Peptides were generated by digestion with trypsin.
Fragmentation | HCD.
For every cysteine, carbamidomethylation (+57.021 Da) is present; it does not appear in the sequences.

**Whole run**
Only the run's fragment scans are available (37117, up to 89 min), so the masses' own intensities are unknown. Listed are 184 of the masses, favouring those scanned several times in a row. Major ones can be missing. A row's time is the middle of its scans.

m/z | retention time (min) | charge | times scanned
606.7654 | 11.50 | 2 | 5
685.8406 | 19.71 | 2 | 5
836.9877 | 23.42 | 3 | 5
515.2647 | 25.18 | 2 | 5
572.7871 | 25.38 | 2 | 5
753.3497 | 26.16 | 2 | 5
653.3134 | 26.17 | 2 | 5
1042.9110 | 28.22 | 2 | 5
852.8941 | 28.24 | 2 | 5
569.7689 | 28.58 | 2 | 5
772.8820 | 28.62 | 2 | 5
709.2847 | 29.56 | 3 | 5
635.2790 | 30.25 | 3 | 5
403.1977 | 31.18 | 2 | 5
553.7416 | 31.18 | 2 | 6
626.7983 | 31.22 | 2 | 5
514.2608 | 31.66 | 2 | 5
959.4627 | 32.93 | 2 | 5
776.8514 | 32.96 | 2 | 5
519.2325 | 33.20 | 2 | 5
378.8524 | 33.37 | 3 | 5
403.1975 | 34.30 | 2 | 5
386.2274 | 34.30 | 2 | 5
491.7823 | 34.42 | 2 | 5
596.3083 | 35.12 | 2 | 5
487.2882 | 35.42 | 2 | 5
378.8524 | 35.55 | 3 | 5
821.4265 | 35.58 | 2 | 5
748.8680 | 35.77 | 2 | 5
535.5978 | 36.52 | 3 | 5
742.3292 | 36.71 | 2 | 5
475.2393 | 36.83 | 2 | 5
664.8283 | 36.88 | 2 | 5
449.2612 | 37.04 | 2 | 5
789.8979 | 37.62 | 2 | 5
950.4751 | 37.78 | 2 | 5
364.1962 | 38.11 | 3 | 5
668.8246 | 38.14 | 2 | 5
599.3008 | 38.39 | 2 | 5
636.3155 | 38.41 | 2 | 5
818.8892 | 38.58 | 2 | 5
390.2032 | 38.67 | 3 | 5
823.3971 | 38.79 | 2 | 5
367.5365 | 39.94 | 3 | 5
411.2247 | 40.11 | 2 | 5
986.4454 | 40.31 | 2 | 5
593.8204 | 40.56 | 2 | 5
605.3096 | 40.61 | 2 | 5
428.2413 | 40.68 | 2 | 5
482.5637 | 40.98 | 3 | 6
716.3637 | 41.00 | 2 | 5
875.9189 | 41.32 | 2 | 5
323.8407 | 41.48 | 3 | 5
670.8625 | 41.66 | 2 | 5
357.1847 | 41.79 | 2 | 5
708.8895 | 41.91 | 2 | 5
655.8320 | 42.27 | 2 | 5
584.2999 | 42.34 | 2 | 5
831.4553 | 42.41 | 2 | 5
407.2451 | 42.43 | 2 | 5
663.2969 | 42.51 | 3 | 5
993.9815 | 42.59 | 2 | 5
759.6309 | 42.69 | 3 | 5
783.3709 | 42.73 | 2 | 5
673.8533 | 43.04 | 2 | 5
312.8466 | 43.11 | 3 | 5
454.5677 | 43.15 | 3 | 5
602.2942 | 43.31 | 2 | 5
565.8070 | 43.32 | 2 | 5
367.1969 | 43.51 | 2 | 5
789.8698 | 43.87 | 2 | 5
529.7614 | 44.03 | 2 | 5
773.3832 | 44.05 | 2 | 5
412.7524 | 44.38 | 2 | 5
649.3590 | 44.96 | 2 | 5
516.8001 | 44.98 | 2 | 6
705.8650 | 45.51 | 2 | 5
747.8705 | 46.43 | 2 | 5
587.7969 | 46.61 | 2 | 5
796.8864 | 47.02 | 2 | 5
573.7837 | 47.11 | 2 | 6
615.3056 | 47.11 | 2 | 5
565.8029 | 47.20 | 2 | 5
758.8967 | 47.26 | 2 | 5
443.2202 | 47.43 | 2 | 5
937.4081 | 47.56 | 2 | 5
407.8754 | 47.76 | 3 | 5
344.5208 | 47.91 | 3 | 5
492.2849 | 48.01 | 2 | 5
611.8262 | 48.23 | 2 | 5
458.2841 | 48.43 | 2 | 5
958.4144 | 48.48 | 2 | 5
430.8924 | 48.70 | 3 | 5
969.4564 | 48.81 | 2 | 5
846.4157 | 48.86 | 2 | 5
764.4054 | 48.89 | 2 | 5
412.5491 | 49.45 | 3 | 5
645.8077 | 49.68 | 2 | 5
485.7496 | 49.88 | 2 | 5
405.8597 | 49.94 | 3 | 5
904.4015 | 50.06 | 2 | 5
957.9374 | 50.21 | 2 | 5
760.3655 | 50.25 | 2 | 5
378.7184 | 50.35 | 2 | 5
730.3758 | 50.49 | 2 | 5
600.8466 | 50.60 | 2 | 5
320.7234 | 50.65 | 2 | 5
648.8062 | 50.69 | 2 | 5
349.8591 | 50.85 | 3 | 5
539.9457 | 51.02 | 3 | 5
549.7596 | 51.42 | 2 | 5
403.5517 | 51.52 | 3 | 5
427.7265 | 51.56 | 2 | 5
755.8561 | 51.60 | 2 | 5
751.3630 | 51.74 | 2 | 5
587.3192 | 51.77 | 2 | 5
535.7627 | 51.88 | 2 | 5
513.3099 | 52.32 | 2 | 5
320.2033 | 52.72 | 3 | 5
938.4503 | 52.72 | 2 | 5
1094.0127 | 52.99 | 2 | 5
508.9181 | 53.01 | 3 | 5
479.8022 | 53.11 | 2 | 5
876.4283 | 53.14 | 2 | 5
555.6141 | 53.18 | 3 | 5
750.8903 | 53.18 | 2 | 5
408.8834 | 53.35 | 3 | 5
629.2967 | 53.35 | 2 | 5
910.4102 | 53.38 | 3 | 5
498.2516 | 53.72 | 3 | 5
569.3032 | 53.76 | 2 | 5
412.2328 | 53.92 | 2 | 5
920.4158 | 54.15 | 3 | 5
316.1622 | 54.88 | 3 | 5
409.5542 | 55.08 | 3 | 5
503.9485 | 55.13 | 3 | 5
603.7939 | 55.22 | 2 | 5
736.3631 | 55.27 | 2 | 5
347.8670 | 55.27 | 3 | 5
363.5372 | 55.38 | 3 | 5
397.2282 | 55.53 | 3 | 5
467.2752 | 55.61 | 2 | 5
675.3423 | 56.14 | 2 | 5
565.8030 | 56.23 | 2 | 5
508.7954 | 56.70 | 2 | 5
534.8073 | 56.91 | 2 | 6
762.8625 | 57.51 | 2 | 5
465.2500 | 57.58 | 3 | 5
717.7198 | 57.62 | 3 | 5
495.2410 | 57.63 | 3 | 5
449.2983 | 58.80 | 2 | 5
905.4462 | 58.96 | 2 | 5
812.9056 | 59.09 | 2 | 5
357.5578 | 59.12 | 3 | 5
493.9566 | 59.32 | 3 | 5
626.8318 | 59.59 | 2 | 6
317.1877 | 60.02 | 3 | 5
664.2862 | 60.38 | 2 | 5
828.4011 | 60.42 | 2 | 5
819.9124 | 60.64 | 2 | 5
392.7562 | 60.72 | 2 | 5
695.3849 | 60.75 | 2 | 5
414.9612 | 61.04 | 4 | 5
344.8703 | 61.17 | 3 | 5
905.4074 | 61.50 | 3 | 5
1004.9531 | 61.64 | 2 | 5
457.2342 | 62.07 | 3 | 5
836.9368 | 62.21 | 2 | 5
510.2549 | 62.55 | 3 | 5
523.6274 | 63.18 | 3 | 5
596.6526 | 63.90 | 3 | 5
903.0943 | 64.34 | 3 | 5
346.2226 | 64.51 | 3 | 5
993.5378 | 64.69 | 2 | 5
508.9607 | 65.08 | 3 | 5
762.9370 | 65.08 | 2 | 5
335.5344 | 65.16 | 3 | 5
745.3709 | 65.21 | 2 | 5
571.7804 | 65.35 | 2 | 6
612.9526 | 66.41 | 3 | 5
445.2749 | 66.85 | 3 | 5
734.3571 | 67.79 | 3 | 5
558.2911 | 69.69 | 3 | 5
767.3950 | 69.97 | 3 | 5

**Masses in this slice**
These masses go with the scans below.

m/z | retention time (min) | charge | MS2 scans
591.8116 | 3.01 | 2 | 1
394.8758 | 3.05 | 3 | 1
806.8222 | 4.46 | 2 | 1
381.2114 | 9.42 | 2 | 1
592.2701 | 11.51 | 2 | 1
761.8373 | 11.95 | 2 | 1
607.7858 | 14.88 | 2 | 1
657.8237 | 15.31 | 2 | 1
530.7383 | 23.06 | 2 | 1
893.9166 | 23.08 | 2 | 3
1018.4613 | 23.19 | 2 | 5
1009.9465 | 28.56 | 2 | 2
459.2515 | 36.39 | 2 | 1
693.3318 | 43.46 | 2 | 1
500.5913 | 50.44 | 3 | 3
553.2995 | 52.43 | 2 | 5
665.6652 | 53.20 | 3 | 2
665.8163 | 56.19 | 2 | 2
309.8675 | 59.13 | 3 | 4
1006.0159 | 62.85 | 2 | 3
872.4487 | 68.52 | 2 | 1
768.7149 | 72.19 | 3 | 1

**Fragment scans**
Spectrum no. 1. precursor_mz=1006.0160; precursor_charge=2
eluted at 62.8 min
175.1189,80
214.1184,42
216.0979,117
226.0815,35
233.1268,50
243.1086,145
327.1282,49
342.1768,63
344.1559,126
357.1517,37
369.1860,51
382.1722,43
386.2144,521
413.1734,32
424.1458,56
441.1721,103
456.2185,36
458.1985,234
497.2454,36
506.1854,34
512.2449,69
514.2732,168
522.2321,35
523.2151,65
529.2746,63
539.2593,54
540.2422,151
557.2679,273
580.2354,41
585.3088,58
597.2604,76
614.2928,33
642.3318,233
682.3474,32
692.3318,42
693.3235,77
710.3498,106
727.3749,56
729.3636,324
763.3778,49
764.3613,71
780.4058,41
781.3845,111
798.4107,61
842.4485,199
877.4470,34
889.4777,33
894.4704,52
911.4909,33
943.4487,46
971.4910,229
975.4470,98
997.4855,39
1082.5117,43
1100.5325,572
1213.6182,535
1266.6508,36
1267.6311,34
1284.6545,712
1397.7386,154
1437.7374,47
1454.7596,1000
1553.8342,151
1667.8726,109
Assigned peaks: 175.1189: y1+ +R, 386.2144: y3+ +PN, 514.2732: y4+ +Q, 585.3088: y5+ +A, 642.3318: y6+ +G, 729.3636: y7+ +S, 842.4485: y8+ +L, 971.4910: y9+ +E, 1100.5325: y10+ +E, 1213.6182: y11+ +I, 1284.6545: y12+ +A, 1397.7386: y13+ +L, 1454.7596: y14+ +G, 1553.8342: y15+ +V, 1667.8726: y16+ +N, 216.0979: b2+ +TN, 344.1559: b3+ +Q, 458.1985: b4+ +N, 557.2679: b5+ +V, 614.2928: b6+ +G, 727.3749: b7+ +L, 798.4107: b8+ +A, 911.4909: b9+ +I, 369.1860: y3-NH3+, 497.2454: y4-NH3+, 1266.6508: y12-H2O+, 1267.6311: y12-NH3+, 1437.7374: y14-NH3+, 327.1282: b3-NH3+, 441.1721: b4-NH3+, 539.2593: b5-H2O+, 540.2422: b5-NH3+, 597.2604: b6-NH3+, 710.3498: b7-NH3+, 780.4058: b8-H2O+, 781.3845: b8-NH3+, 894.4704: b9-NH3+, 529.2746: a5+, 214.1184: internal-NV, 243.1086: internal-NQ, 342.1768: internal-QNV, 357.1517: internal-NQN, 456.2185: internal-NQNV
Rank 1: TNQNVGLAIEELSGAQPNR
Reliability: 0.99
Lower-ranked matches: nothing close

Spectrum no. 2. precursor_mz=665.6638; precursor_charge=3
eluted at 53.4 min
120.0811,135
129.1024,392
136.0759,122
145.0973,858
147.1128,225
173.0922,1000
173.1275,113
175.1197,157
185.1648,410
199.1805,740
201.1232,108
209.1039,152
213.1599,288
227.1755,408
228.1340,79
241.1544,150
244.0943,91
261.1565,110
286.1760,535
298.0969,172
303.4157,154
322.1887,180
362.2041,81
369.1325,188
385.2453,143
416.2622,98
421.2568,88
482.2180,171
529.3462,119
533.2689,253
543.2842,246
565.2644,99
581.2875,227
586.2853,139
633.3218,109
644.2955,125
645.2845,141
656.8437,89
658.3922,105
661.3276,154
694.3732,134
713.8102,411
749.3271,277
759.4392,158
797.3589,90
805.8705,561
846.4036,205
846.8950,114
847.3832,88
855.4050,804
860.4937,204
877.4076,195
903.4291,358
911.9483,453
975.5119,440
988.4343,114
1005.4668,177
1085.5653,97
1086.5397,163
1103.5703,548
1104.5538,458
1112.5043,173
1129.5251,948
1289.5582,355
Assigned peaks: 147.1128: y1+ +K, 261.1565: y2+ +N, 362.2041: y3+ +T, 533.2689: y5+ +GN, 661.3276: y6+ +Q, 846.4036: y8+ +GQ, 903.4291: y9+ +G, 1129.5251: y11+ +PE, 565.2644: y11++, 1289.5582: y12+ +C, 645.2845: y12++, 713.8102: y13++ +H, 749.3271: y14++ +A, 805.8705: y15++ +I, 855.4050: y16++ +V, 911.9483: y17++ +I, 173.0922: b2+ +TA, 286.1760: b3+ +I, 385.2453: b4+ +V, 129.1024: y1-H2O+, 644.2955: y6-NH3+, 1112.5043: y11-NH3+, 797.3589: y15-NH3++, 846.8950: y16-NH3++, 145.0973: a2+, 185.1648: internal-IV-CO, 209.1039: internal-AH, 213.1599: internal-IV, 244.0943: internal-EGG, 298.0969: internal-HC, 322.1887: internal-IAH, 369.1325: internal-AHC, 421.2568: internal-VIAH, 482.2180: internal-IAHC
Rank 1: TAIVIAHCPEGGQQGNTNK
Reliability: 0.99
Lower-ranked matches: nothing close

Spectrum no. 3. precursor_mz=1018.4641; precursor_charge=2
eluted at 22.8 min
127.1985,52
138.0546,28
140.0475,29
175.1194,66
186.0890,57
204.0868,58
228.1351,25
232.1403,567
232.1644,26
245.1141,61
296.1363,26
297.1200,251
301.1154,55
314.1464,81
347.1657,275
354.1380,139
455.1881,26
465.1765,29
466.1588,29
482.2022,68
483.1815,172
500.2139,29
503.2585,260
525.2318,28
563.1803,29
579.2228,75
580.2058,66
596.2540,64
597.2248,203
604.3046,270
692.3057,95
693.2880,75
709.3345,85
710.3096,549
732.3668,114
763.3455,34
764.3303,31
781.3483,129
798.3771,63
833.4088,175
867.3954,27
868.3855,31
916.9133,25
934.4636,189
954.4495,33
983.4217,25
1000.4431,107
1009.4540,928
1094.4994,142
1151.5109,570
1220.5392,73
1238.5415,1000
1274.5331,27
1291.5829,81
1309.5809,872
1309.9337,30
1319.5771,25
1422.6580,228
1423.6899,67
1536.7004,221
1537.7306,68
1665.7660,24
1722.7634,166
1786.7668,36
Assigned peaks: 175.1194: y1+ +R, 232.1403: y2+ +G, 347.1657: y3+ +D, 503.2585: y5+ +GV, 604.3046: y6+ +T, 732.3668: y7+ +Q, 833.4088: y8+ +T, 934.4636: y9+ +T, 1094.4994: y10+ +C, 1151.5109: y11+ +G, 1238.5415: y12+ +S, 1309.5809: y13+ +A, 1422.6580: y14+ +L, 1536.7004: y15+ +N, 1665.7660: y16+ +E, 1722.7634: y17+ +G, 186.0890: b2+ +QG, 314.1464: b3+ +Q, 500.2139: b5+ +GE, 798.3771: b8+ +NLA, 1220.5392: y12-H2O+, 1291.5829: y13-H2O+, 916.9133: y18-H2O++, 296.1363: b3-H2O+, 297.1200: b3-NH3+, 354.1380: b4-NH3+, 482.2022: b5-H2O+, 483.1815: b5-NH3+, 596.2540: b6-H2O+, 597.2248: b6-NH3+, 709.3345: b7-H2O+, 710.3096: b7-NH3+, 781.3483: b8-NH3+, 867.3954: b9-H2O+, 868.3855: b9-NH3+, 1786.7668: b18-H2O+, 1009.4540: p-H2O++, 228.1351: internal-NL, 301.1154: internal-GEN
Rank 1: QGQGENLASGCTTQTGVDGR
Reliability: 0.99
Lower-ranked matches: nothing close

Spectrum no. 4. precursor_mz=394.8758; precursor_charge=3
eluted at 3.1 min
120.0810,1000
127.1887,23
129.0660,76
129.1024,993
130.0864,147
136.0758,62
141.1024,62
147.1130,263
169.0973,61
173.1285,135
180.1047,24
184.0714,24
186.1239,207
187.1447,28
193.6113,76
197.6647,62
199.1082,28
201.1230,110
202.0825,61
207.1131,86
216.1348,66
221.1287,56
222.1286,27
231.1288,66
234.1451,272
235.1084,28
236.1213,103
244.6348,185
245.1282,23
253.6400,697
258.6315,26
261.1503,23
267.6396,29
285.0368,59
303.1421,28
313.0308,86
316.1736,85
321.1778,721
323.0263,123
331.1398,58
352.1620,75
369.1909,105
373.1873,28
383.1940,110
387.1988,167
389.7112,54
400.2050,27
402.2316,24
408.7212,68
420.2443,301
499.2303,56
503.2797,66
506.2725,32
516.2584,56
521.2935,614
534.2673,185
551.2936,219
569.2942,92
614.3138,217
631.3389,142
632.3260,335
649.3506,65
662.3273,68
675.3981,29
Assigned peaks: 147.1130: y1+ +K, 234.1451: y2+ +S, 321.1778: y3+ +S, 420.2443: y4+ +V, 521.2935: y5+ +T, 261.1503: y5++, 649.3506: y6+ +Q, 186.1239: b2+ +GK, 387.1988: b5+ +GGS, 534.2673: b6+ +F, 267.6396: b6++, 662.3273: b7+ +Q, 129.1024: y1-H2O+, 130.0864: y1-NH3+, 216.1348: y2-H2O+, 402.2316: y4-H2O+, 503.2797: y5-H2O+, 631.3389: y6-H2O+, 632.3260: y6-NH3+, 316.1736: y6-H2O++, 389.7112: y7-H2O++, 169.0973: b2-NH3+, 369.1909: b5-H2O+, 516.2584: b6-H2O+, 258.6315: b6-H2O++, 373.1873: b8-H2O++, 506.2725: a6+, 173.1285: internal-TV-CO, 184.0714: internal-GGS-H2O, 201.1230: internal-TV, 202.0825: internal-GGS, 207.1131: internal-SF-CO, 235.1084: internal-SF, 120.0810: immonium F
Rank 1: GKGGSFQTVSSK
Reliability: 0.99
Lower-ranked matches: nothing close

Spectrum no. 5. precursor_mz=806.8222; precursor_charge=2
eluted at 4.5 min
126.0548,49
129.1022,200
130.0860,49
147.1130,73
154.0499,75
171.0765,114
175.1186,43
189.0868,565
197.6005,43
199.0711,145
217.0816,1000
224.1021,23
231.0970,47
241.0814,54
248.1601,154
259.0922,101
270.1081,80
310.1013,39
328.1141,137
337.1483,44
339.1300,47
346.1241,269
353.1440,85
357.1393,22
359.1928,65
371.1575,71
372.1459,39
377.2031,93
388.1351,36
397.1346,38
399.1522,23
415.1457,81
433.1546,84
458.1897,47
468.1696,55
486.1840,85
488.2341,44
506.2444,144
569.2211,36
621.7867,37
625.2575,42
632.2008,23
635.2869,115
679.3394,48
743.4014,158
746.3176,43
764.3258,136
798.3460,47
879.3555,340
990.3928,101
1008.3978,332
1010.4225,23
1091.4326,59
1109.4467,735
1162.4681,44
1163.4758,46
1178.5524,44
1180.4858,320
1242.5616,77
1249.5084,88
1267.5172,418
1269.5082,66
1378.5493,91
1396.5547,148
Assigned peaks: 147.1130: y1+ +K, 248.1601: y2+ +T, 377.2031: y3+ +E, 506.2444: y4+ +E, 635.2869: y5+ +E, 764.3258: y6+ +E, 879.3555: y7+ +D, 1008.3978: y8+ +E, 1109.4467: y9+ +T, 1180.4858: y10+ +A, 1267.5172: y11+ +S, 1396.5547: y12+ +E, 217.0816: b2+ +SE, 346.1241: b3+ +E, 433.1546: b4+ +S, 129.1022: y1-H2O+, 130.0860: y1-NH3+, 359.1928: y3-H2O+, 488.2341: y4-H2O+, 746.3176: y6-H2O+, 990.3928: y8-H2O+, 1091.4326: y9-H2O+, 1162.4681: y10-H2O+, 1249.5084: y11-H2O+, 625.2575: y11-H2O++, 1378.5493: y12-H2O+, 199.0711: b2-H2O+, 328.1141: b3-H2O+, 415.1457: b4-H2O+, 486.1840: b5-H2O+, 189.0868: a2+, 231.0970: internal-TE, 241.0814: internal-EE-H2O, 259.0922: internal-EE, 388.1351: internal-EEE, 1163.4758: y10-H2O+ isotope
Rank 1: SEESATEDEEEETK
Reliability: 0.99
Lower-ranked matches: nothing close

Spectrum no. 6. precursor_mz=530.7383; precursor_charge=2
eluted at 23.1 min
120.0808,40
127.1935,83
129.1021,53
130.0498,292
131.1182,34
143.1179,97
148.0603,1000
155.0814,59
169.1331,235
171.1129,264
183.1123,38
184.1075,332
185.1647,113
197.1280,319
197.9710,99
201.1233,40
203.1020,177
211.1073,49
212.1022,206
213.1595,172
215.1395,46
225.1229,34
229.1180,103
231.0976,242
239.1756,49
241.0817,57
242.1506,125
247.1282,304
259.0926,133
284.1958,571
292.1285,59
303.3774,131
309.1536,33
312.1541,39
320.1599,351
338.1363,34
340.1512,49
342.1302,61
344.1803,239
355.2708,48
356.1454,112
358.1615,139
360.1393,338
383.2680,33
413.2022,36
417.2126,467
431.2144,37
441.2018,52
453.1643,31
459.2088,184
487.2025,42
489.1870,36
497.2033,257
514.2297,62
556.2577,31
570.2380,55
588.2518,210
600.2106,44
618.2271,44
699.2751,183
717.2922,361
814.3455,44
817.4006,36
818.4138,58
Assigned peaks: 148.0603: y1+ +E, 247.1282: y2+ +V, 344.1803: y3+ +P, 231.0976: b2+ +TE, 360.1393: b3+ +E, 459.2088: b4+ +V, 588.2518: b5+ +E, 717.2922: b6+ +E, 814.3455: b7+ +P, 130.0498: y1-H2O+, 229.1180: y2-H2O+, 342.1302: b3-H2O+, 441.2018: b4-H2O+, 570.2380: b5-H2O+, 203.1020: a2+, 431.2144: a4+, 169.1331: internal-PV-CO, 197.1280: internal-PV, 241.0817: internal-EE-H2O, 259.0926: internal-EE, 338.1363: internal-EEP-H2O, 340.1512: internal-EEV-H2O, 356.1454: internal-EEP, 358.1615: internal-EEV, 487.2025: internal-EEVE
Rank 1: TEEVEEPVE
Reliability: 0.99
Lower-ranked matches: nothing close

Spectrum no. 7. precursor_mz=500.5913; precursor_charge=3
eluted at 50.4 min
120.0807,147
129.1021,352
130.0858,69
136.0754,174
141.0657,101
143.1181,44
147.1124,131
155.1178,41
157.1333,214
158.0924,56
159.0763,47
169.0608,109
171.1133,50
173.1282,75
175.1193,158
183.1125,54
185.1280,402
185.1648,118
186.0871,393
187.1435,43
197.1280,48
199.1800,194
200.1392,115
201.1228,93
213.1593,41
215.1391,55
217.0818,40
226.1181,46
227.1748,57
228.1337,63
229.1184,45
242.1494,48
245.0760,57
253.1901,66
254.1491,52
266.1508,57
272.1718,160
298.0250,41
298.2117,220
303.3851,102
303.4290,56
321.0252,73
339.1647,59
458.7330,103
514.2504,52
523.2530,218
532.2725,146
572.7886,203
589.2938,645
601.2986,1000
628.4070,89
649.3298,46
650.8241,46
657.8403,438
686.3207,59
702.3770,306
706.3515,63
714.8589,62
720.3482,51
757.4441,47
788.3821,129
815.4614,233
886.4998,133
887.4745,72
Assigned peaks: 175.1193: y1+ +R, 458.7330: y7++, 523.2530: y8++ +E, 572.7886: y9++ +V, 601.2986: y10++ +G, 657.8403: y11++ +I, 714.8589: y12++ +N, 186.0871: b2+ +AN, 686.3207: y5-NH3+, 514.2504: y8-H2O++, 649.3298: y11-NH3++, 706.3515: y12-NH3++, 169.0608: b2-NH3+, 339.1647: b4-NH3+, 158.0924: a2+
Rank 1: ANIGVENVEENRR
Reliability: 0.99
Lower-ranked matches: nothing close

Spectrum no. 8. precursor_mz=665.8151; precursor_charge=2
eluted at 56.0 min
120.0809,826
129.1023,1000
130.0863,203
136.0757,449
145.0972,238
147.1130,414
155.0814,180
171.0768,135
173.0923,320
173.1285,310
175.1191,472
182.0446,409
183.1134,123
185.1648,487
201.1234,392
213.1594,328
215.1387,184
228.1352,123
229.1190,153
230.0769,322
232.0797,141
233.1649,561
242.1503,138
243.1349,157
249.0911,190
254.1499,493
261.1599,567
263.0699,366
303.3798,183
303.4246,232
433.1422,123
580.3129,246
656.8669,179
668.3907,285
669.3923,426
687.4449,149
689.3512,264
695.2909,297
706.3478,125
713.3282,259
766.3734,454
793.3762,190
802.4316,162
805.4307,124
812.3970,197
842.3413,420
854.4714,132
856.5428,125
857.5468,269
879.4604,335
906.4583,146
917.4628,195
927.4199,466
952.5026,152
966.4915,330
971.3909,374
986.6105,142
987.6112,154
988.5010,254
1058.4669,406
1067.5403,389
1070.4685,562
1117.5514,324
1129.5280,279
Assigned peaks: 147.1130: y1+ +K, 713.3282: y6+, 812.3970: y7+ +V, 927.4199: y8+ +D, 1058.4669: y9+ +M, 173.0923: b2+ +AT, 129.1023: y1-H2O+, 130.0863: y1-NH3+, 201.1234: y2-NH3+, 155.0814: b2-H2O+, 254.1499: b3-H2O+, 145.0972: a2+, 136.0757: immonium Y
Rank 1: ATVMDVYNSMAK isolated at M+1
Reliability: 0.90
Lower-ranked matches: nothing close
Probable co-eluting peptide: DM[Oxidation]TSLADYLER (2+, m/z 665.30): 175.1191: y1+, 263.0699: b2+, 580.3129: y4+, 766.3734: y6+, 879.4604: y7+, 966.4915: y8+, 1067.5403: y9+

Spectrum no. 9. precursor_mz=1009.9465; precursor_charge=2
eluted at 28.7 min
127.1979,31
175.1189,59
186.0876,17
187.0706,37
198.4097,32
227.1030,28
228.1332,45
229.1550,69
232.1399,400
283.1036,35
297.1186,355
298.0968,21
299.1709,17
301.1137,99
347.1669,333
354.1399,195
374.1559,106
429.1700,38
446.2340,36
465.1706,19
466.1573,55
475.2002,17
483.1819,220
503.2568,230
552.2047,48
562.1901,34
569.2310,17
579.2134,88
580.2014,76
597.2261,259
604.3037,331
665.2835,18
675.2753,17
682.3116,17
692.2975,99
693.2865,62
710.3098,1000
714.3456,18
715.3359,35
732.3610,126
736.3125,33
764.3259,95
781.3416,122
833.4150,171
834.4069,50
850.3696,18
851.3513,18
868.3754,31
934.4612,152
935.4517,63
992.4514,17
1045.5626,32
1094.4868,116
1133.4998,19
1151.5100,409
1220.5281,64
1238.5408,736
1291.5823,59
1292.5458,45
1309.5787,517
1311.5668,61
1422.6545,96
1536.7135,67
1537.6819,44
Against scan 3, the neutral mass is about 17.04 Da lighter. The peaks in common include that scan's y8+, y9+, y10+, y11+, y12+, y13+, y14+ and y15+. Shifted by that mass: scan 3's b3+ to 297.1186, b5+ to 483.1819, b8+ to 781.3416.
Assigned peaks: 175.1189: y1+ +R, 232.1399: y2+ +G, 347.1669: y3+ +D, 446.2340: y4+ +V, 503.2568: y5+ +G, 604.3037: y6+ +T, 732.3610: y7+ +Q, 833.4150: y8+ +T, 934.4612: y9+ +T, 1094.4868: y10+ +C, 1151.5100: y11+ +G, 1238.5408: y12+ +S, 1309.5787: y13+ +A, 1422.6545: y14+ +L, 1536.7135: y15+ +N, 297.1186: b3+ +[Gln->pyro-Glu]-QGQ, 354.1399: b4+ +G, 483.1819: b5+ +E, 597.2261: b6+ +N, 710.3098: b7+ +L, 781.3416: b8+ +A, 868.3754: b9+ +S, 714.3456: y7-H2O+, 715.3359: y7-NH3+, 1133.4998: y11-H2O+, 1220.5281: y12-H2O+, 1292.5458: y13-NH3+, 465.1706: b5-H2O+, 466.1573: b5-NH3+, 579.2134: b6-H2O+, 580.2014: b6-NH3+, 692.2975: b7-H2O+, 693.2865: b7-NH3+, 764.3259: b8-NH3+, 850.3696: b9-H2O+, 851.3513: b9-NH3+, 569.2310: a6+, 682.3116: a7+, 186.0876: internal-GQ, 187.0706: internal-GE, 228.1332: internal-NL, 283.1036: internal-GEN-H2O, 299.1709: internal-NLA, 301.1137: internal-GEN, 429.1700: internal-QGEN
Rank 1: [Gln->pyro-Glu]-QGQGENLASGCTTQTGVDGR
Reliability: 0.99
Lower-ranked matches: nothing close

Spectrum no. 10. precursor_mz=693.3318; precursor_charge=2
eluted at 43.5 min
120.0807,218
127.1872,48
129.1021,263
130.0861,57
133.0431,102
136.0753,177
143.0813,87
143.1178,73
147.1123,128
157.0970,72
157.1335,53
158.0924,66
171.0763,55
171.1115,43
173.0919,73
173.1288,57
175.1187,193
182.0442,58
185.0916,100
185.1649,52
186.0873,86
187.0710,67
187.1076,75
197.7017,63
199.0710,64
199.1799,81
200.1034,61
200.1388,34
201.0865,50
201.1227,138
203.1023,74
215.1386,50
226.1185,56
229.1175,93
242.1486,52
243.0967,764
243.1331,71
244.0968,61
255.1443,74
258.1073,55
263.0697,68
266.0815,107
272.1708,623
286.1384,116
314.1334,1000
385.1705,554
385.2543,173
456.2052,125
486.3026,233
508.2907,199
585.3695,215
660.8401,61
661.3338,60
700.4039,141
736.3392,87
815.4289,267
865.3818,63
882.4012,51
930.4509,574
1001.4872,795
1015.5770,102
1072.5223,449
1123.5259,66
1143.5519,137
Assigned peaks: 175.1187: y1+ +R, 272.1708: y2+ +P, 385.2543: y3+ +L, 486.3026: y4+ +T, 585.3695: y5+ +V, 815.4289: y7+ +DD, 930.4509: y8+ +D, 1001.4872: y9+ +A, 1072.5223: y10+ +A, 1143.5519: y11+ +A, 243.0967: b2+ +[Acetyl]-AE, 314.1334: b3+ +A, 385.1705: b4+ +A, 456.2052: b5+ +A, 158.0924: y1-NH3+, 255.1443: y2-NH3+, 286.1384: a3+, 143.0813: internal-AA, 173.0919: internal-EA-CO, 173.1288: internal-VT-CO, 187.0710: internal-AD, 201.0865: internal-EA, 201.1227: internal-VT, 215.1386: internal-TL, 258.1073: internal-AAD
Rank 1: [Acetyl]-AEAAADDDVTLPR
Reliability: 0.99
Lower-ranked matches: nothing close

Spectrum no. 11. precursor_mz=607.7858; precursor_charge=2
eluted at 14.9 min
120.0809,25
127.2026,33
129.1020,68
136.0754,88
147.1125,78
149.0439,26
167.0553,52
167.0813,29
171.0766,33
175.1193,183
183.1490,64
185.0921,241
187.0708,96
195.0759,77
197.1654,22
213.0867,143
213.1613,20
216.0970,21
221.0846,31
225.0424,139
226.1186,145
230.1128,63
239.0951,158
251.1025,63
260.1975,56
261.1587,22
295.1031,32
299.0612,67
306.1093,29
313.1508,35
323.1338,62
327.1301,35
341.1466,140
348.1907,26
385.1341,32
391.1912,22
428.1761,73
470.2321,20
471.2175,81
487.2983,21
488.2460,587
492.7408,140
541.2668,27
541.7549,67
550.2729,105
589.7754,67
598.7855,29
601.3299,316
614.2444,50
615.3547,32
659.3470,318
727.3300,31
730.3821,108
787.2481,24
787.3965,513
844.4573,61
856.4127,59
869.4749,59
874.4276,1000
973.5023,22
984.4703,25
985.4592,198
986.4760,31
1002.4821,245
Assigned peaks: 175.1193: y1+ +R, 391.1912: y3+ +SE, 488.2460: y4+ +P, 601.3299: y5+ +L, 730.3821: y6+ +E, 787.3965: y7+ +G, 874.4276: y8+ +S, 1002.4821: y9+ +Q, 550.2729: y10++ +P, 213.0867: b2+ +DP, 341.1466: b3+ +Q, 428.1761: b4+ +S, 614.2444: b6+ +GE, 727.3300: b7+ +L, 470.2321: y4-H2O+, 471.2175: y4-NH3+, 856.4127: y8-H2O+, 984.4703: y9-H2O+, 985.4592: y9-NH3+, 492.7408: y9-H2O++, 541.2668: y10-H2O++, 541.7549: y10-NH3++, 195.0759: b2-H2O+, 323.1338: b3-H2O+, 185.0921: a2+, 313.1508: a3+, 598.7855: p-H2O++, 187.0708: internal-GE, 216.0970: internal-QS, 226.1186: internal-PQ
Rank 1: DPQSGELPSER
Reliability: 0.99
Lower-ranked matches: nothing close

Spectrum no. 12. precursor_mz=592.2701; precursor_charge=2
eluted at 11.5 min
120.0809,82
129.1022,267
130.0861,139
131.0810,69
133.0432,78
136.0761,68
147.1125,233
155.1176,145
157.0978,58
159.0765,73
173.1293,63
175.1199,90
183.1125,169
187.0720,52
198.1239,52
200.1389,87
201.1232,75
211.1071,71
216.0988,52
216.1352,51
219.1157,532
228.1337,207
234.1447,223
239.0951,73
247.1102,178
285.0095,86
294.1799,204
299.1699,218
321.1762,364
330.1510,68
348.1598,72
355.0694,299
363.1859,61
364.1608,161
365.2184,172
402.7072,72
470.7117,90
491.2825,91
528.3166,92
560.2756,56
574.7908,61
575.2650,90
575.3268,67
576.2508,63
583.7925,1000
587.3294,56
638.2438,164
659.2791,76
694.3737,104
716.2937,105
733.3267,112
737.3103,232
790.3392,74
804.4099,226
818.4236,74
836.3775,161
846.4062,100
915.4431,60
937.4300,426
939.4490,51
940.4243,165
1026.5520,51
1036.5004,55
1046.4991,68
Assigned peaks: 147.1125: y1+ +K, 234.1447: y2+ +S, 363.1859: y3+ +E, 638.2438: y5+ +CD, 737.3103: y6+ +V, 836.3775: y7+ +V, 937.4300: y8+ +T, 1036.5004: y9+ +V, 247.1102: b2+ +M[Oxidation]V, 348.1598: b3+ +T, 129.1022: y1-H2O+, 130.0861: y1-NH3+, 216.1352: y2-H2O+, 183.1125: b2-CH4SO+, 330.1510: b3-H2O+, 219.1157: a2+, 133.0432: immonium C(cam)
Rank 1: M[Oxidation]VTVVCDESK
Reliability: 0.99
Lower-ranked matches: nothing close

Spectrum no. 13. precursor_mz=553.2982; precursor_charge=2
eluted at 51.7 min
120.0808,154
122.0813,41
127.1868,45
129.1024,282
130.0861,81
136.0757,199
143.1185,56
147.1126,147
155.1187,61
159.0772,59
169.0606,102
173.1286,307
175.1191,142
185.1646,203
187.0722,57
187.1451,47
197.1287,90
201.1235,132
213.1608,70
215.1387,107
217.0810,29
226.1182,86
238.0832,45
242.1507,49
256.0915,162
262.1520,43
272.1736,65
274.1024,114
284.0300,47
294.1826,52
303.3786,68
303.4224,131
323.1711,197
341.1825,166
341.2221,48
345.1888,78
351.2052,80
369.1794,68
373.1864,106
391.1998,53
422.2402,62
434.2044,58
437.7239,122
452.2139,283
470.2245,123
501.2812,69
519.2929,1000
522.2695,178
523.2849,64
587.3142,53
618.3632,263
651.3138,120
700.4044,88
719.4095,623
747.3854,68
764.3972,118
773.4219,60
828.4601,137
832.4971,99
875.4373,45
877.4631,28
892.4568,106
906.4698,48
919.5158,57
Assigned peaks: 147.1126: y1+ +K, 294.1826: y2+ +F, 351.2052: y3+ +G, 422.2402: y4+ +A, 519.2929: y5+ +P, 618.3632: y6+ +V, 719.4095: y7+ +T, 832.4971: y8+ +I, 919.5158: y9+ +S, 187.0722: b2+ +EG, 274.1024: b3+ +S, 587.3142: b6+ +ITV, 129.1024: y1-H2O+, 130.0861: y1-NH3+, 169.0606: b2-H2O+, 256.0915: b3-H2O+, 369.1794: b4-H2O+, 470.2245: b5-H2O+, 159.0772: a2+, 173.1286: internal-SI-CO, 187.1451: internal-IT-CO, 197.1287: internal-VP, 201.1235: internal-SI, 215.1387: internal-IT, 226.1182: internal-PAG, 373.1864: internal-PAGF, 120.0808: immonium F
Rank 1: EGSITVPAGFK
Reliability: 0.99
Lower-ranked matches: nothing close

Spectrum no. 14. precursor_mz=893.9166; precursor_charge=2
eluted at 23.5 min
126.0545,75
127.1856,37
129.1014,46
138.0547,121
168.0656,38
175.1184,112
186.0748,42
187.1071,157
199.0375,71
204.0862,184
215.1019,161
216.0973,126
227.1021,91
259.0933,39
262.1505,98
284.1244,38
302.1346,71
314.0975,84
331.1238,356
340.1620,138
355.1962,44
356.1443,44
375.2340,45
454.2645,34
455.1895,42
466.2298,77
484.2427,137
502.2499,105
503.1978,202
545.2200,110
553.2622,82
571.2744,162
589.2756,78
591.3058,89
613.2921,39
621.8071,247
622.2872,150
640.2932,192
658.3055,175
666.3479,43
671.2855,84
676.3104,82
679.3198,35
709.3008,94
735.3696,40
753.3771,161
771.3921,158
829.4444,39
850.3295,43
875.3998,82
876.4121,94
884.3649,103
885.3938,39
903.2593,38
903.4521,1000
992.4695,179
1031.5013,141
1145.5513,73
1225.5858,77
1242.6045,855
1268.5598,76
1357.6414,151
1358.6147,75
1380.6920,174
Assigned peaks: 175.1184: y1+ +R, 262.1505: y2+ +S, 375.2340: y3+ +I, 591.3058: y5+ +SE, 903.4521: y8+ +PNT, 1031.5013: y9+ +Q, 1145.5513: y10+ +N, 1242.6045: y11+ +P, 621.8071: y11++, 1357.6414: y12+ +D, 679.3198: y12++, 215.1019: b2+ +DV, 302.1346: b3+ +S, 545.2200: b5+ +QD, 884.3649: b8+ +PNQ, 1225.5858: y11-NH3+, 613.2921: y11-NH3++, 284.1244: b3-H2O+, 187.1071: a2+, 885.3938: p-NH3++, 216.0973: internal-SQ, 331.1238: internal-SQD, 340.1620: internal-PNQ, 455.1895: internal-QDPN
Rank 1: DVSQDPNQPNTSEISR
Reliability: 0.99
Lower-ranked matches: nothing close

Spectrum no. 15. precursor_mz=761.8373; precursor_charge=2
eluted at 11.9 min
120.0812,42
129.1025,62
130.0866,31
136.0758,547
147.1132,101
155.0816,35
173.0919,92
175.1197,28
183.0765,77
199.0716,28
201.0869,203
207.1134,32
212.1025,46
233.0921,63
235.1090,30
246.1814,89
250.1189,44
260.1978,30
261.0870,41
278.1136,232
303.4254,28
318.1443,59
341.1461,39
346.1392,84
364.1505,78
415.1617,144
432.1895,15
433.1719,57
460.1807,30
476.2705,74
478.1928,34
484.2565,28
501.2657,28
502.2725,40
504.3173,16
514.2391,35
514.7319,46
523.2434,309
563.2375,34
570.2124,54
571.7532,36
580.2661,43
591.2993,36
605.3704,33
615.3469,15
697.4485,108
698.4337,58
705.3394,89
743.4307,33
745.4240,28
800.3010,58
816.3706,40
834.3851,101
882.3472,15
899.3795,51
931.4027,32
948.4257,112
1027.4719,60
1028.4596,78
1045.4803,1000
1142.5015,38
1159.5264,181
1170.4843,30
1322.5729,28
Assigned peaks: 147.1132: y1+ +K, 246.1814: y2+ +V, 476.2705: y4+ +TE, 591.2993: y5+ +D, 705.3394: y6+ +N, 834.3851: y7+ +E, 948.4257: y8+ +N, 1045.4803: y9+ +P, 523.2434: y9++, 1159.5264: y10+ +N, 580.2661: y10++, 201.0869: b2+ +EA, 364.1505: b3+ +Y, 478.1928: b4+ +N, 129.1025: y1-H2O+, 130.0866: y1-NH3+, 816.3706: y7-H2O+, 931.4027: y8-NH3+, 1027.4719: y9-H2O+, 1028.4596: y9-NH3+, 514.2391: y9-H2O++, 514.7319: y9-NH3++, 1142.5015: y10-NH3+, 571.7532: y10-NH3++, 183.0765: b2-H2O+, 346.1392: b3-H2O+, 460.1807: b4-H2O+, 173.0919: a2+, 207.1134: internal-AY-CO, 212.1025: internal-NP, 235.1090: internal-AY, 250.1189: internal-YN-CO, 278.1136: internal-YN, 341.1461: internal-PNE, 570.2124: internal-PNEND, 136.0758: immonium Y
Rank 1: EAYNPNENDTEVK
Reliability: 0.99
Lower-ranked matches: nothing close

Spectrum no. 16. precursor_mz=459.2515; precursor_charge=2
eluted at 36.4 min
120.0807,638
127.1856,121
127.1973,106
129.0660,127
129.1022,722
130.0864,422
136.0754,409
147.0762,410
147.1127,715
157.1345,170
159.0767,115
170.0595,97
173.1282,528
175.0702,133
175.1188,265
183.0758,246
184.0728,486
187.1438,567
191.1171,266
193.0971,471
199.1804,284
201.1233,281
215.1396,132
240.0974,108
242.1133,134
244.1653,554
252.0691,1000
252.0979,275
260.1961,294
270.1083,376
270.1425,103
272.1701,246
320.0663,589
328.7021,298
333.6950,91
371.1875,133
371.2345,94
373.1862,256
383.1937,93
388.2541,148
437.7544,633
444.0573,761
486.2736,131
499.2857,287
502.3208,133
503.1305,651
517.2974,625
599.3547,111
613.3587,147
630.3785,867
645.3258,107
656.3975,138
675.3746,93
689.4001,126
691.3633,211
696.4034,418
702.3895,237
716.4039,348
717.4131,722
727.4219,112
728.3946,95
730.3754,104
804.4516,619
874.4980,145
Assigned peaks: 147.1127: y1+ +K, 260.1961: y2+ +L, 388.2541: y3+ +Q, 517.2974: y4+ +E, 630.3785: y5+ +L, 717.4131: y6+ +S, 804.4516: y7+ +S, 129.1022: y1-H2O+, 130.0864: y1-NH3+, 499.2857: y4-H2O+, 613.3587: y5-NH3+, 183.0758: b2-H2O+, 270.1083: b3-H2O+, 383.1937: b4-H2O+
Rank 1: [Acetyl]-ASSLEQLK
Reliability: 0.99
Lower-ranked matches: nothing close

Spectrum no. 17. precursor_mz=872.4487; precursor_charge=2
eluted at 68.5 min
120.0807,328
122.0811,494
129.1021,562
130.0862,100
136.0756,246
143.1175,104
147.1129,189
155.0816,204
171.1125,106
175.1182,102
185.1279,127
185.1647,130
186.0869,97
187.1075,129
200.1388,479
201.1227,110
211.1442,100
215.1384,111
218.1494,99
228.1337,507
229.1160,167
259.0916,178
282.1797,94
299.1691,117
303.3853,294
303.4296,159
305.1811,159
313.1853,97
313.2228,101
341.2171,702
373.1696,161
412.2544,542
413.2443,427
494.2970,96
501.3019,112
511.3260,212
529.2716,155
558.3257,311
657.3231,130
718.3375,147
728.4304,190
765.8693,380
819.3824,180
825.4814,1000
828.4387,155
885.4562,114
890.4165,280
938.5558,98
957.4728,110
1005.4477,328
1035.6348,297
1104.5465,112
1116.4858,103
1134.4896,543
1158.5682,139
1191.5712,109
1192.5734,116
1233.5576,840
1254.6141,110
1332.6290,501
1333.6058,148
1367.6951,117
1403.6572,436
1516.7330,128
Assigned peaks: 147.1129: y1+ +K, 218.1494: y2+ +A, 718.3375: y6+, 819.3824: y7+ +T, 890.4165: y8+ +A, 1005.4477: y9+ +D, 1134.4896: y10+ +E, 1233.5576: y11+ +V, 1332.6290: y12+ +V, 1403.6572: y13+ +A, 1516.7330: y14+ +L, 228.1337: b2+ +NL, 341.2171: b3+ +L, 412.2544: b4+ +A, 511.3260: b5+ +V, 129.1021: y1-H2O+, 130.0862: y1-NH3+, 201.1227: y2-NH3+, 1116.4858: y10-H2O+, 494.2970: b5-NH3+, 200.1388: a2+, 313.2228: a3+, 143.1175: internal-AV-CO, 171.1125: internal-AV, 185.1279: internal-LA, 229.1160: internal-VE, 259.0916: internal-EE
Rank 1: NLLAVVEDATNQEEAK
Reliability: 0.90
Lower-ranked matches: nothing close

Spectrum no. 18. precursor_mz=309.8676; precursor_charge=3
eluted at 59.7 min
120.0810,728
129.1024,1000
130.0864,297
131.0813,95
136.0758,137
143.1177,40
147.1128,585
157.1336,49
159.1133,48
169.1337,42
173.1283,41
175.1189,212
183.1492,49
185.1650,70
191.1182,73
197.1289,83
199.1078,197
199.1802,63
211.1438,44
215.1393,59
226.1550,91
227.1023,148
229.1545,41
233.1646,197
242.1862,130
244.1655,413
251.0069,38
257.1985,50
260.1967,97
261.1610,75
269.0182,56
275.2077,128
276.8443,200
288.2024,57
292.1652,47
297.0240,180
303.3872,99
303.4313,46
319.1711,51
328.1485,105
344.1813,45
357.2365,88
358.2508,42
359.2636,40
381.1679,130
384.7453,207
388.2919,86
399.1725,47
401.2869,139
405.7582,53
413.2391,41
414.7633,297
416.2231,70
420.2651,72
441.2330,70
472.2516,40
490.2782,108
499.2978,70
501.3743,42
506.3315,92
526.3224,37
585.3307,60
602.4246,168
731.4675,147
Assigned peaks: 147.1128: y1+ +K, 275.2077: y2+ +K, 388.2919: y3+ +L, 501.3743: y4+ +L, 602.4246: y5+ +T, 731.4675: y6+ +E, 414.7633: y7++ +P, 276.8443: y7+++, 197.1289: b2+ +VP, 129.1024: y1-H2O+, 130.0864: y1-NH3+, 257.1985: y2-H2O+, 405.7582: y7-H2O++, 169.1337: a2+, 328.1485: internal-PET, 344.1813: internal-ETL, 441.2330: internal-PETL
Rank 1: VPETLLKK
Reliability: 0.99
Lower-ranked matches: nothing close

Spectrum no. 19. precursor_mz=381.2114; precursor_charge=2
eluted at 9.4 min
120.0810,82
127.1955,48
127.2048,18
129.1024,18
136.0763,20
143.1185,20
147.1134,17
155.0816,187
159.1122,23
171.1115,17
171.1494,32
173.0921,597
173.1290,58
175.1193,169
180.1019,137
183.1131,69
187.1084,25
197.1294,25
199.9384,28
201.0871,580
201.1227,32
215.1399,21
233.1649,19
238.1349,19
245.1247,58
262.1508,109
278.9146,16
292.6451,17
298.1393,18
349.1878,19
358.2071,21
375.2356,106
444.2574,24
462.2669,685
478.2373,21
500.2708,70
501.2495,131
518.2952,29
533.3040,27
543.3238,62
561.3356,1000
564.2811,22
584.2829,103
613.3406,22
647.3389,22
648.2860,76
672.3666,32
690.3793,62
Assigned peaks: 175.1193: y1+ +R, 262.1508: y2+ +S, 375.2356: y3+ +L, 462.2669: y4+ +S, 561.3356: y5+ +V, 690.3793: y6+ +E, 201.0871: b2+ +AE, 500.2708: b5+ +VSL, 245.1247: y2-NH3+, 358.2071: y3-NH3+, 444.2574: y4-H2O+, 543.3238: y5-H2O+, 672.3666: y6-H2O+, 173.0921: a2+, 159.1122: internal-VS-CO, 173.1290: internal-SL-CO, 183.1131: internal-SL-H2O, 187.1084: internal-VS, 201.1227: internal-SL
Rank 1: AEVSLSR
Reliability: 0.99
Lower-ranked matches: nothing close

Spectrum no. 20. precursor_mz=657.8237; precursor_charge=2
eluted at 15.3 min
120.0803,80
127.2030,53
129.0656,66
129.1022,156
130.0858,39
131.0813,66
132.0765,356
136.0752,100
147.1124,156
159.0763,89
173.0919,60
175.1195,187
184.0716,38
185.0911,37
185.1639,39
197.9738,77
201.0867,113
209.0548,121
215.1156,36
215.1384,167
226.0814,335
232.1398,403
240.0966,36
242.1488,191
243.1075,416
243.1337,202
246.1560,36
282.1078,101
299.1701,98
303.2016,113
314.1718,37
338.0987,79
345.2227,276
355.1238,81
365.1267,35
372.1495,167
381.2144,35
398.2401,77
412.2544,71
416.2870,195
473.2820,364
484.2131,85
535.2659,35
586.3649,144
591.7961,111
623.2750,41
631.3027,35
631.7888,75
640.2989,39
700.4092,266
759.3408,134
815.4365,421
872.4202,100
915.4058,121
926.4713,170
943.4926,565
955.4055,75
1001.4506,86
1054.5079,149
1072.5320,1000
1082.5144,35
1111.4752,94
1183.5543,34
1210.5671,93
Assigned peaks: 175.1195: y1+ +R, 232.1398: y2+ +G, 345.2227: y3+ +L, 473.2820: y4+ +Q, 586.3649: y5+ +I, 700.4092: y6+ +N, 815.4365: y7+ +D, 943.4926: y8+ +Q, 1072.5320: y9+ +E, 243.1075: b2+ +NQ, 372.1495: b3+ +E, 926.4713: y8-NH3+, 1183.5543: y10-NH3+, 591.7961: y10-H2O++, 226.0814: b2-NH3+, 355.1238: b3-NH3+, 215.1156: a2+, 242.1488: internal-IQ, 299.1701: internal-QLG, 412.2544: internal-IQLG
Rank 1: NQEQDNIQLGR
Reliability: 0.99
Lower-ranked matches: nothing close

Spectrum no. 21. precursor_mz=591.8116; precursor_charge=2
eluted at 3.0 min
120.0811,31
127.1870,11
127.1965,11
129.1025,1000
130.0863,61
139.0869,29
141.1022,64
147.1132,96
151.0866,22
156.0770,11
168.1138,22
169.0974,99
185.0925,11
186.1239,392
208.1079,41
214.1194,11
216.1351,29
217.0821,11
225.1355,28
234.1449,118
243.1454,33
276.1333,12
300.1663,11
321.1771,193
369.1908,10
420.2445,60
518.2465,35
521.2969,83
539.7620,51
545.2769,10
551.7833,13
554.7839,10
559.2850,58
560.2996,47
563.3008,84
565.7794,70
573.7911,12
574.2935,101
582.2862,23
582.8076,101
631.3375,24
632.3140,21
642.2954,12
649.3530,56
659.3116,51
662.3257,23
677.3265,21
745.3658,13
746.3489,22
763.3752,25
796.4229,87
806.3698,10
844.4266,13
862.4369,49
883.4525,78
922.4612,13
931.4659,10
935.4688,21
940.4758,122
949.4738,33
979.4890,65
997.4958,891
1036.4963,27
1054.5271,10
The same neutral mass as scan 4, at another charge and at about the same time. The peaks in common include that scan's b2+, b7+, y1+, y2+, y3+, y4+, y5+ and y6+.
Assigned peaks: 147.1132: y1+ +K, 234.1449: y2+ +S, 321.1771: y3+ +S, 420.2445: y4+ +V, 521.2969: y5+ +T, 649.3530: y6+ +Q, 796.4229: y7+ +F, 883.4525: y8+ +S, 940.4758: y9+ +G, 997.4958: y10+ +G, 563.3008: y11++ +K, 186.1239: b2+ +GK, 243.1454: b3+ +G, 300.1663: b4+ +G, 662.3257: b7+ +SFQ, 763.3752: b8+ +T, 862.4369: b9+ +V, 949.4738: b10+ +S, 1036.4963: b11+ +S, 129.1025: y1-H2O+, 130.0863: y1-NH3+, 216.1351: y2-H2O+, 631.3375: y6-H2O+, 922.4612: y9-H2O+, 979.4890: y10-H2O+, 554.7839: y11-NH3++, 168.1138: b2-H2O+, 169.0974: b2-NH3+, 225.1355: b3-H2O+, 369.1908: b5-H2O+, 745.3658: b8-H2O+, 746.3489: b8-NH3+, 844.4266: b9-H2O+, 931.4659: b10-H2O+, 582.8076: p-H2O++, 276.1333: internal-FQ, 120.0811: immonium F
Rank 1: GKGGSFQTVSSK
Reliability: 0.99
Lower-ranked matches: nothing close

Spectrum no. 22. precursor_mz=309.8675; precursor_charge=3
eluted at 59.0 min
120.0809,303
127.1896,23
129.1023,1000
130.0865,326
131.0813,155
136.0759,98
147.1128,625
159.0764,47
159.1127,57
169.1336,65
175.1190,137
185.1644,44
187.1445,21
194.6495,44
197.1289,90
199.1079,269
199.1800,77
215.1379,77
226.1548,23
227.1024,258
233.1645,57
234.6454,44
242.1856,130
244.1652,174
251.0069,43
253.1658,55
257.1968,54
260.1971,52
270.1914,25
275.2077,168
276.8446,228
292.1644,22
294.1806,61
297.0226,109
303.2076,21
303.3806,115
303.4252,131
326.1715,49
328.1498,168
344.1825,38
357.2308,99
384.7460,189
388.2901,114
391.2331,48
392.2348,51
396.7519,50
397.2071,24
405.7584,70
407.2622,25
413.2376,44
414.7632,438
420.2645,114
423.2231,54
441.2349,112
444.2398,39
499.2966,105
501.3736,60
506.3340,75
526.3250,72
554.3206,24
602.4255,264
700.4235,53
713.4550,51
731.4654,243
The same precursor as scan 18. Shared peaks include that scan's y1+, y2+, y3+, y4+, y5+, y6+, y7++ and y7+++.
Assigned peaks: 147.1128: y1+ +K, 275.2077: y2+ +K, 388.2901: y3+ +L, 194.6495: y3++, 501.3736: y4+ +L, 602.4255: y5+ +T, 731.4654: y6+ +E, 414.7632: y7++ +P, 276.8446: y7+++, 197.1289: b2+ +VP, 326.1715: b3+ +E, 129.1023: y1-H2O+, 130.0865: y1-NH3+, 257.1968: y2-H2O+, 713.4550: y6-H2O+, 357.2308: y6-H2O++, 405.7584: y7-H2O++, 169.1336: a2+, 328.1498: internal-PET, 344.1825: internal-ETL, 441.2349: internal-PETL, 554.3206: internal-PETLL
Rank 1: VPETLLKK
Reliability: 0.99
Lower-ranked matches: nothing close

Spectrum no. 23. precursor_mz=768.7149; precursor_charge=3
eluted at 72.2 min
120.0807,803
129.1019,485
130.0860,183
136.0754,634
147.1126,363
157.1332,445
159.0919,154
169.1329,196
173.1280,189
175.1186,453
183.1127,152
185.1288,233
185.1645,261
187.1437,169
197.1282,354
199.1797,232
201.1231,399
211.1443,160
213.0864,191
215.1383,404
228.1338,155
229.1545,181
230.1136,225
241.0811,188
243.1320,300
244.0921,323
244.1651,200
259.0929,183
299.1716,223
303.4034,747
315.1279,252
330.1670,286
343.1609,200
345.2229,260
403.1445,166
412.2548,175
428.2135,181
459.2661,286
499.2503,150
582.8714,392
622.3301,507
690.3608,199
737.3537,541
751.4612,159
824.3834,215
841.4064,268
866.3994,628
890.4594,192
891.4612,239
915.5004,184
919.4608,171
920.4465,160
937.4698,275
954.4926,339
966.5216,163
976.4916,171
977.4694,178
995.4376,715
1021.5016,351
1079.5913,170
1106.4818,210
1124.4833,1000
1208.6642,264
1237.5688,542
Assigned peaks: 175.1186: y1+ +R, 345.2229: y3+ +GL, 459.2661: y4+ +N, 622.3301: y5+ +Y, 737.3537: y6+ +D, 866.3994: y7+ +E, 995.4376: y8+ +E, 1124.4833: y9+ +E, 1237.5688: y10+ +I, 185.1288: b2+ +AI, 299.1716: b3+ +N, 428.2135: b4+ +E, 499.2503: b5+ +A, 841.4064: b8+ +LND, 954.4926: b9+ +L, 1106.4818: y9-H2O+, 824.3834: b8-NH3+, 937.4698: b9-NH3+, 157.1332: a2+, 215.1383: internal-IE-CO, 228.1338: internal-IN, 241.0811: internal-EE-H2O, 243.1320: internal-IE, 244.0921: internal-NE, 259.0929: internal-EE, 315.1279: internal-NEA, 343.1609: internal-LND, 136.0754: immonium Y
Rank 1: AINEALNDLLIEEEDYNGLR
Reliability: 0.99
Lower-ranked matches: nothing close

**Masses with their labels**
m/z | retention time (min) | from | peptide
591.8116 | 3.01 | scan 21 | GKGGSFQTVSSK
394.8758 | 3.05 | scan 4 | GKGGSFQTVSSK
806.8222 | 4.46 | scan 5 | SEESATEDEEEETK
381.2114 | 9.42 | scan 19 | AEVSLSR
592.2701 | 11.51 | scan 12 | M[Oxidation]VTVVCDESK
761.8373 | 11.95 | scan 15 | EAYNPNENDTEVK
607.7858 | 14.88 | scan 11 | DPQSGELPSER
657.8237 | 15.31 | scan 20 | NQEQDNIQLGR
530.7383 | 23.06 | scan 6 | TEEVEEPVE
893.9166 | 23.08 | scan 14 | DVSQDPNQPNTSEISR
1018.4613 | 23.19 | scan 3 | QGQGENLASGCTTQTGVDGR
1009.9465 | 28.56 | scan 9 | [Gln->pyro-Glu]-QGQGENLASGCTTQTGVDGR
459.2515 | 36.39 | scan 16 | [Acetyl]-ASSLEQLK
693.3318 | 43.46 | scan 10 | [Acetyl]-AEAAADDDVTLPR
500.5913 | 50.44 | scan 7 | ANIGVENVEENRR
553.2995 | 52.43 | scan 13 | EGSITVPAGFK
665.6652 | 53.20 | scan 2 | TAIVIAHCPEGGQQGNTNK
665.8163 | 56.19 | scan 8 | ATVMDVYNSMAK isolated at M+1
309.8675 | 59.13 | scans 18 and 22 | VPETLLKK
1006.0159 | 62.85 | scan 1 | TNQNVGLAIEELSGAQPNR
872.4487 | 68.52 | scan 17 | NLLAVVEDATNQEEAK
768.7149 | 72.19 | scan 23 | AINEALNDLLIEEEDYNGLR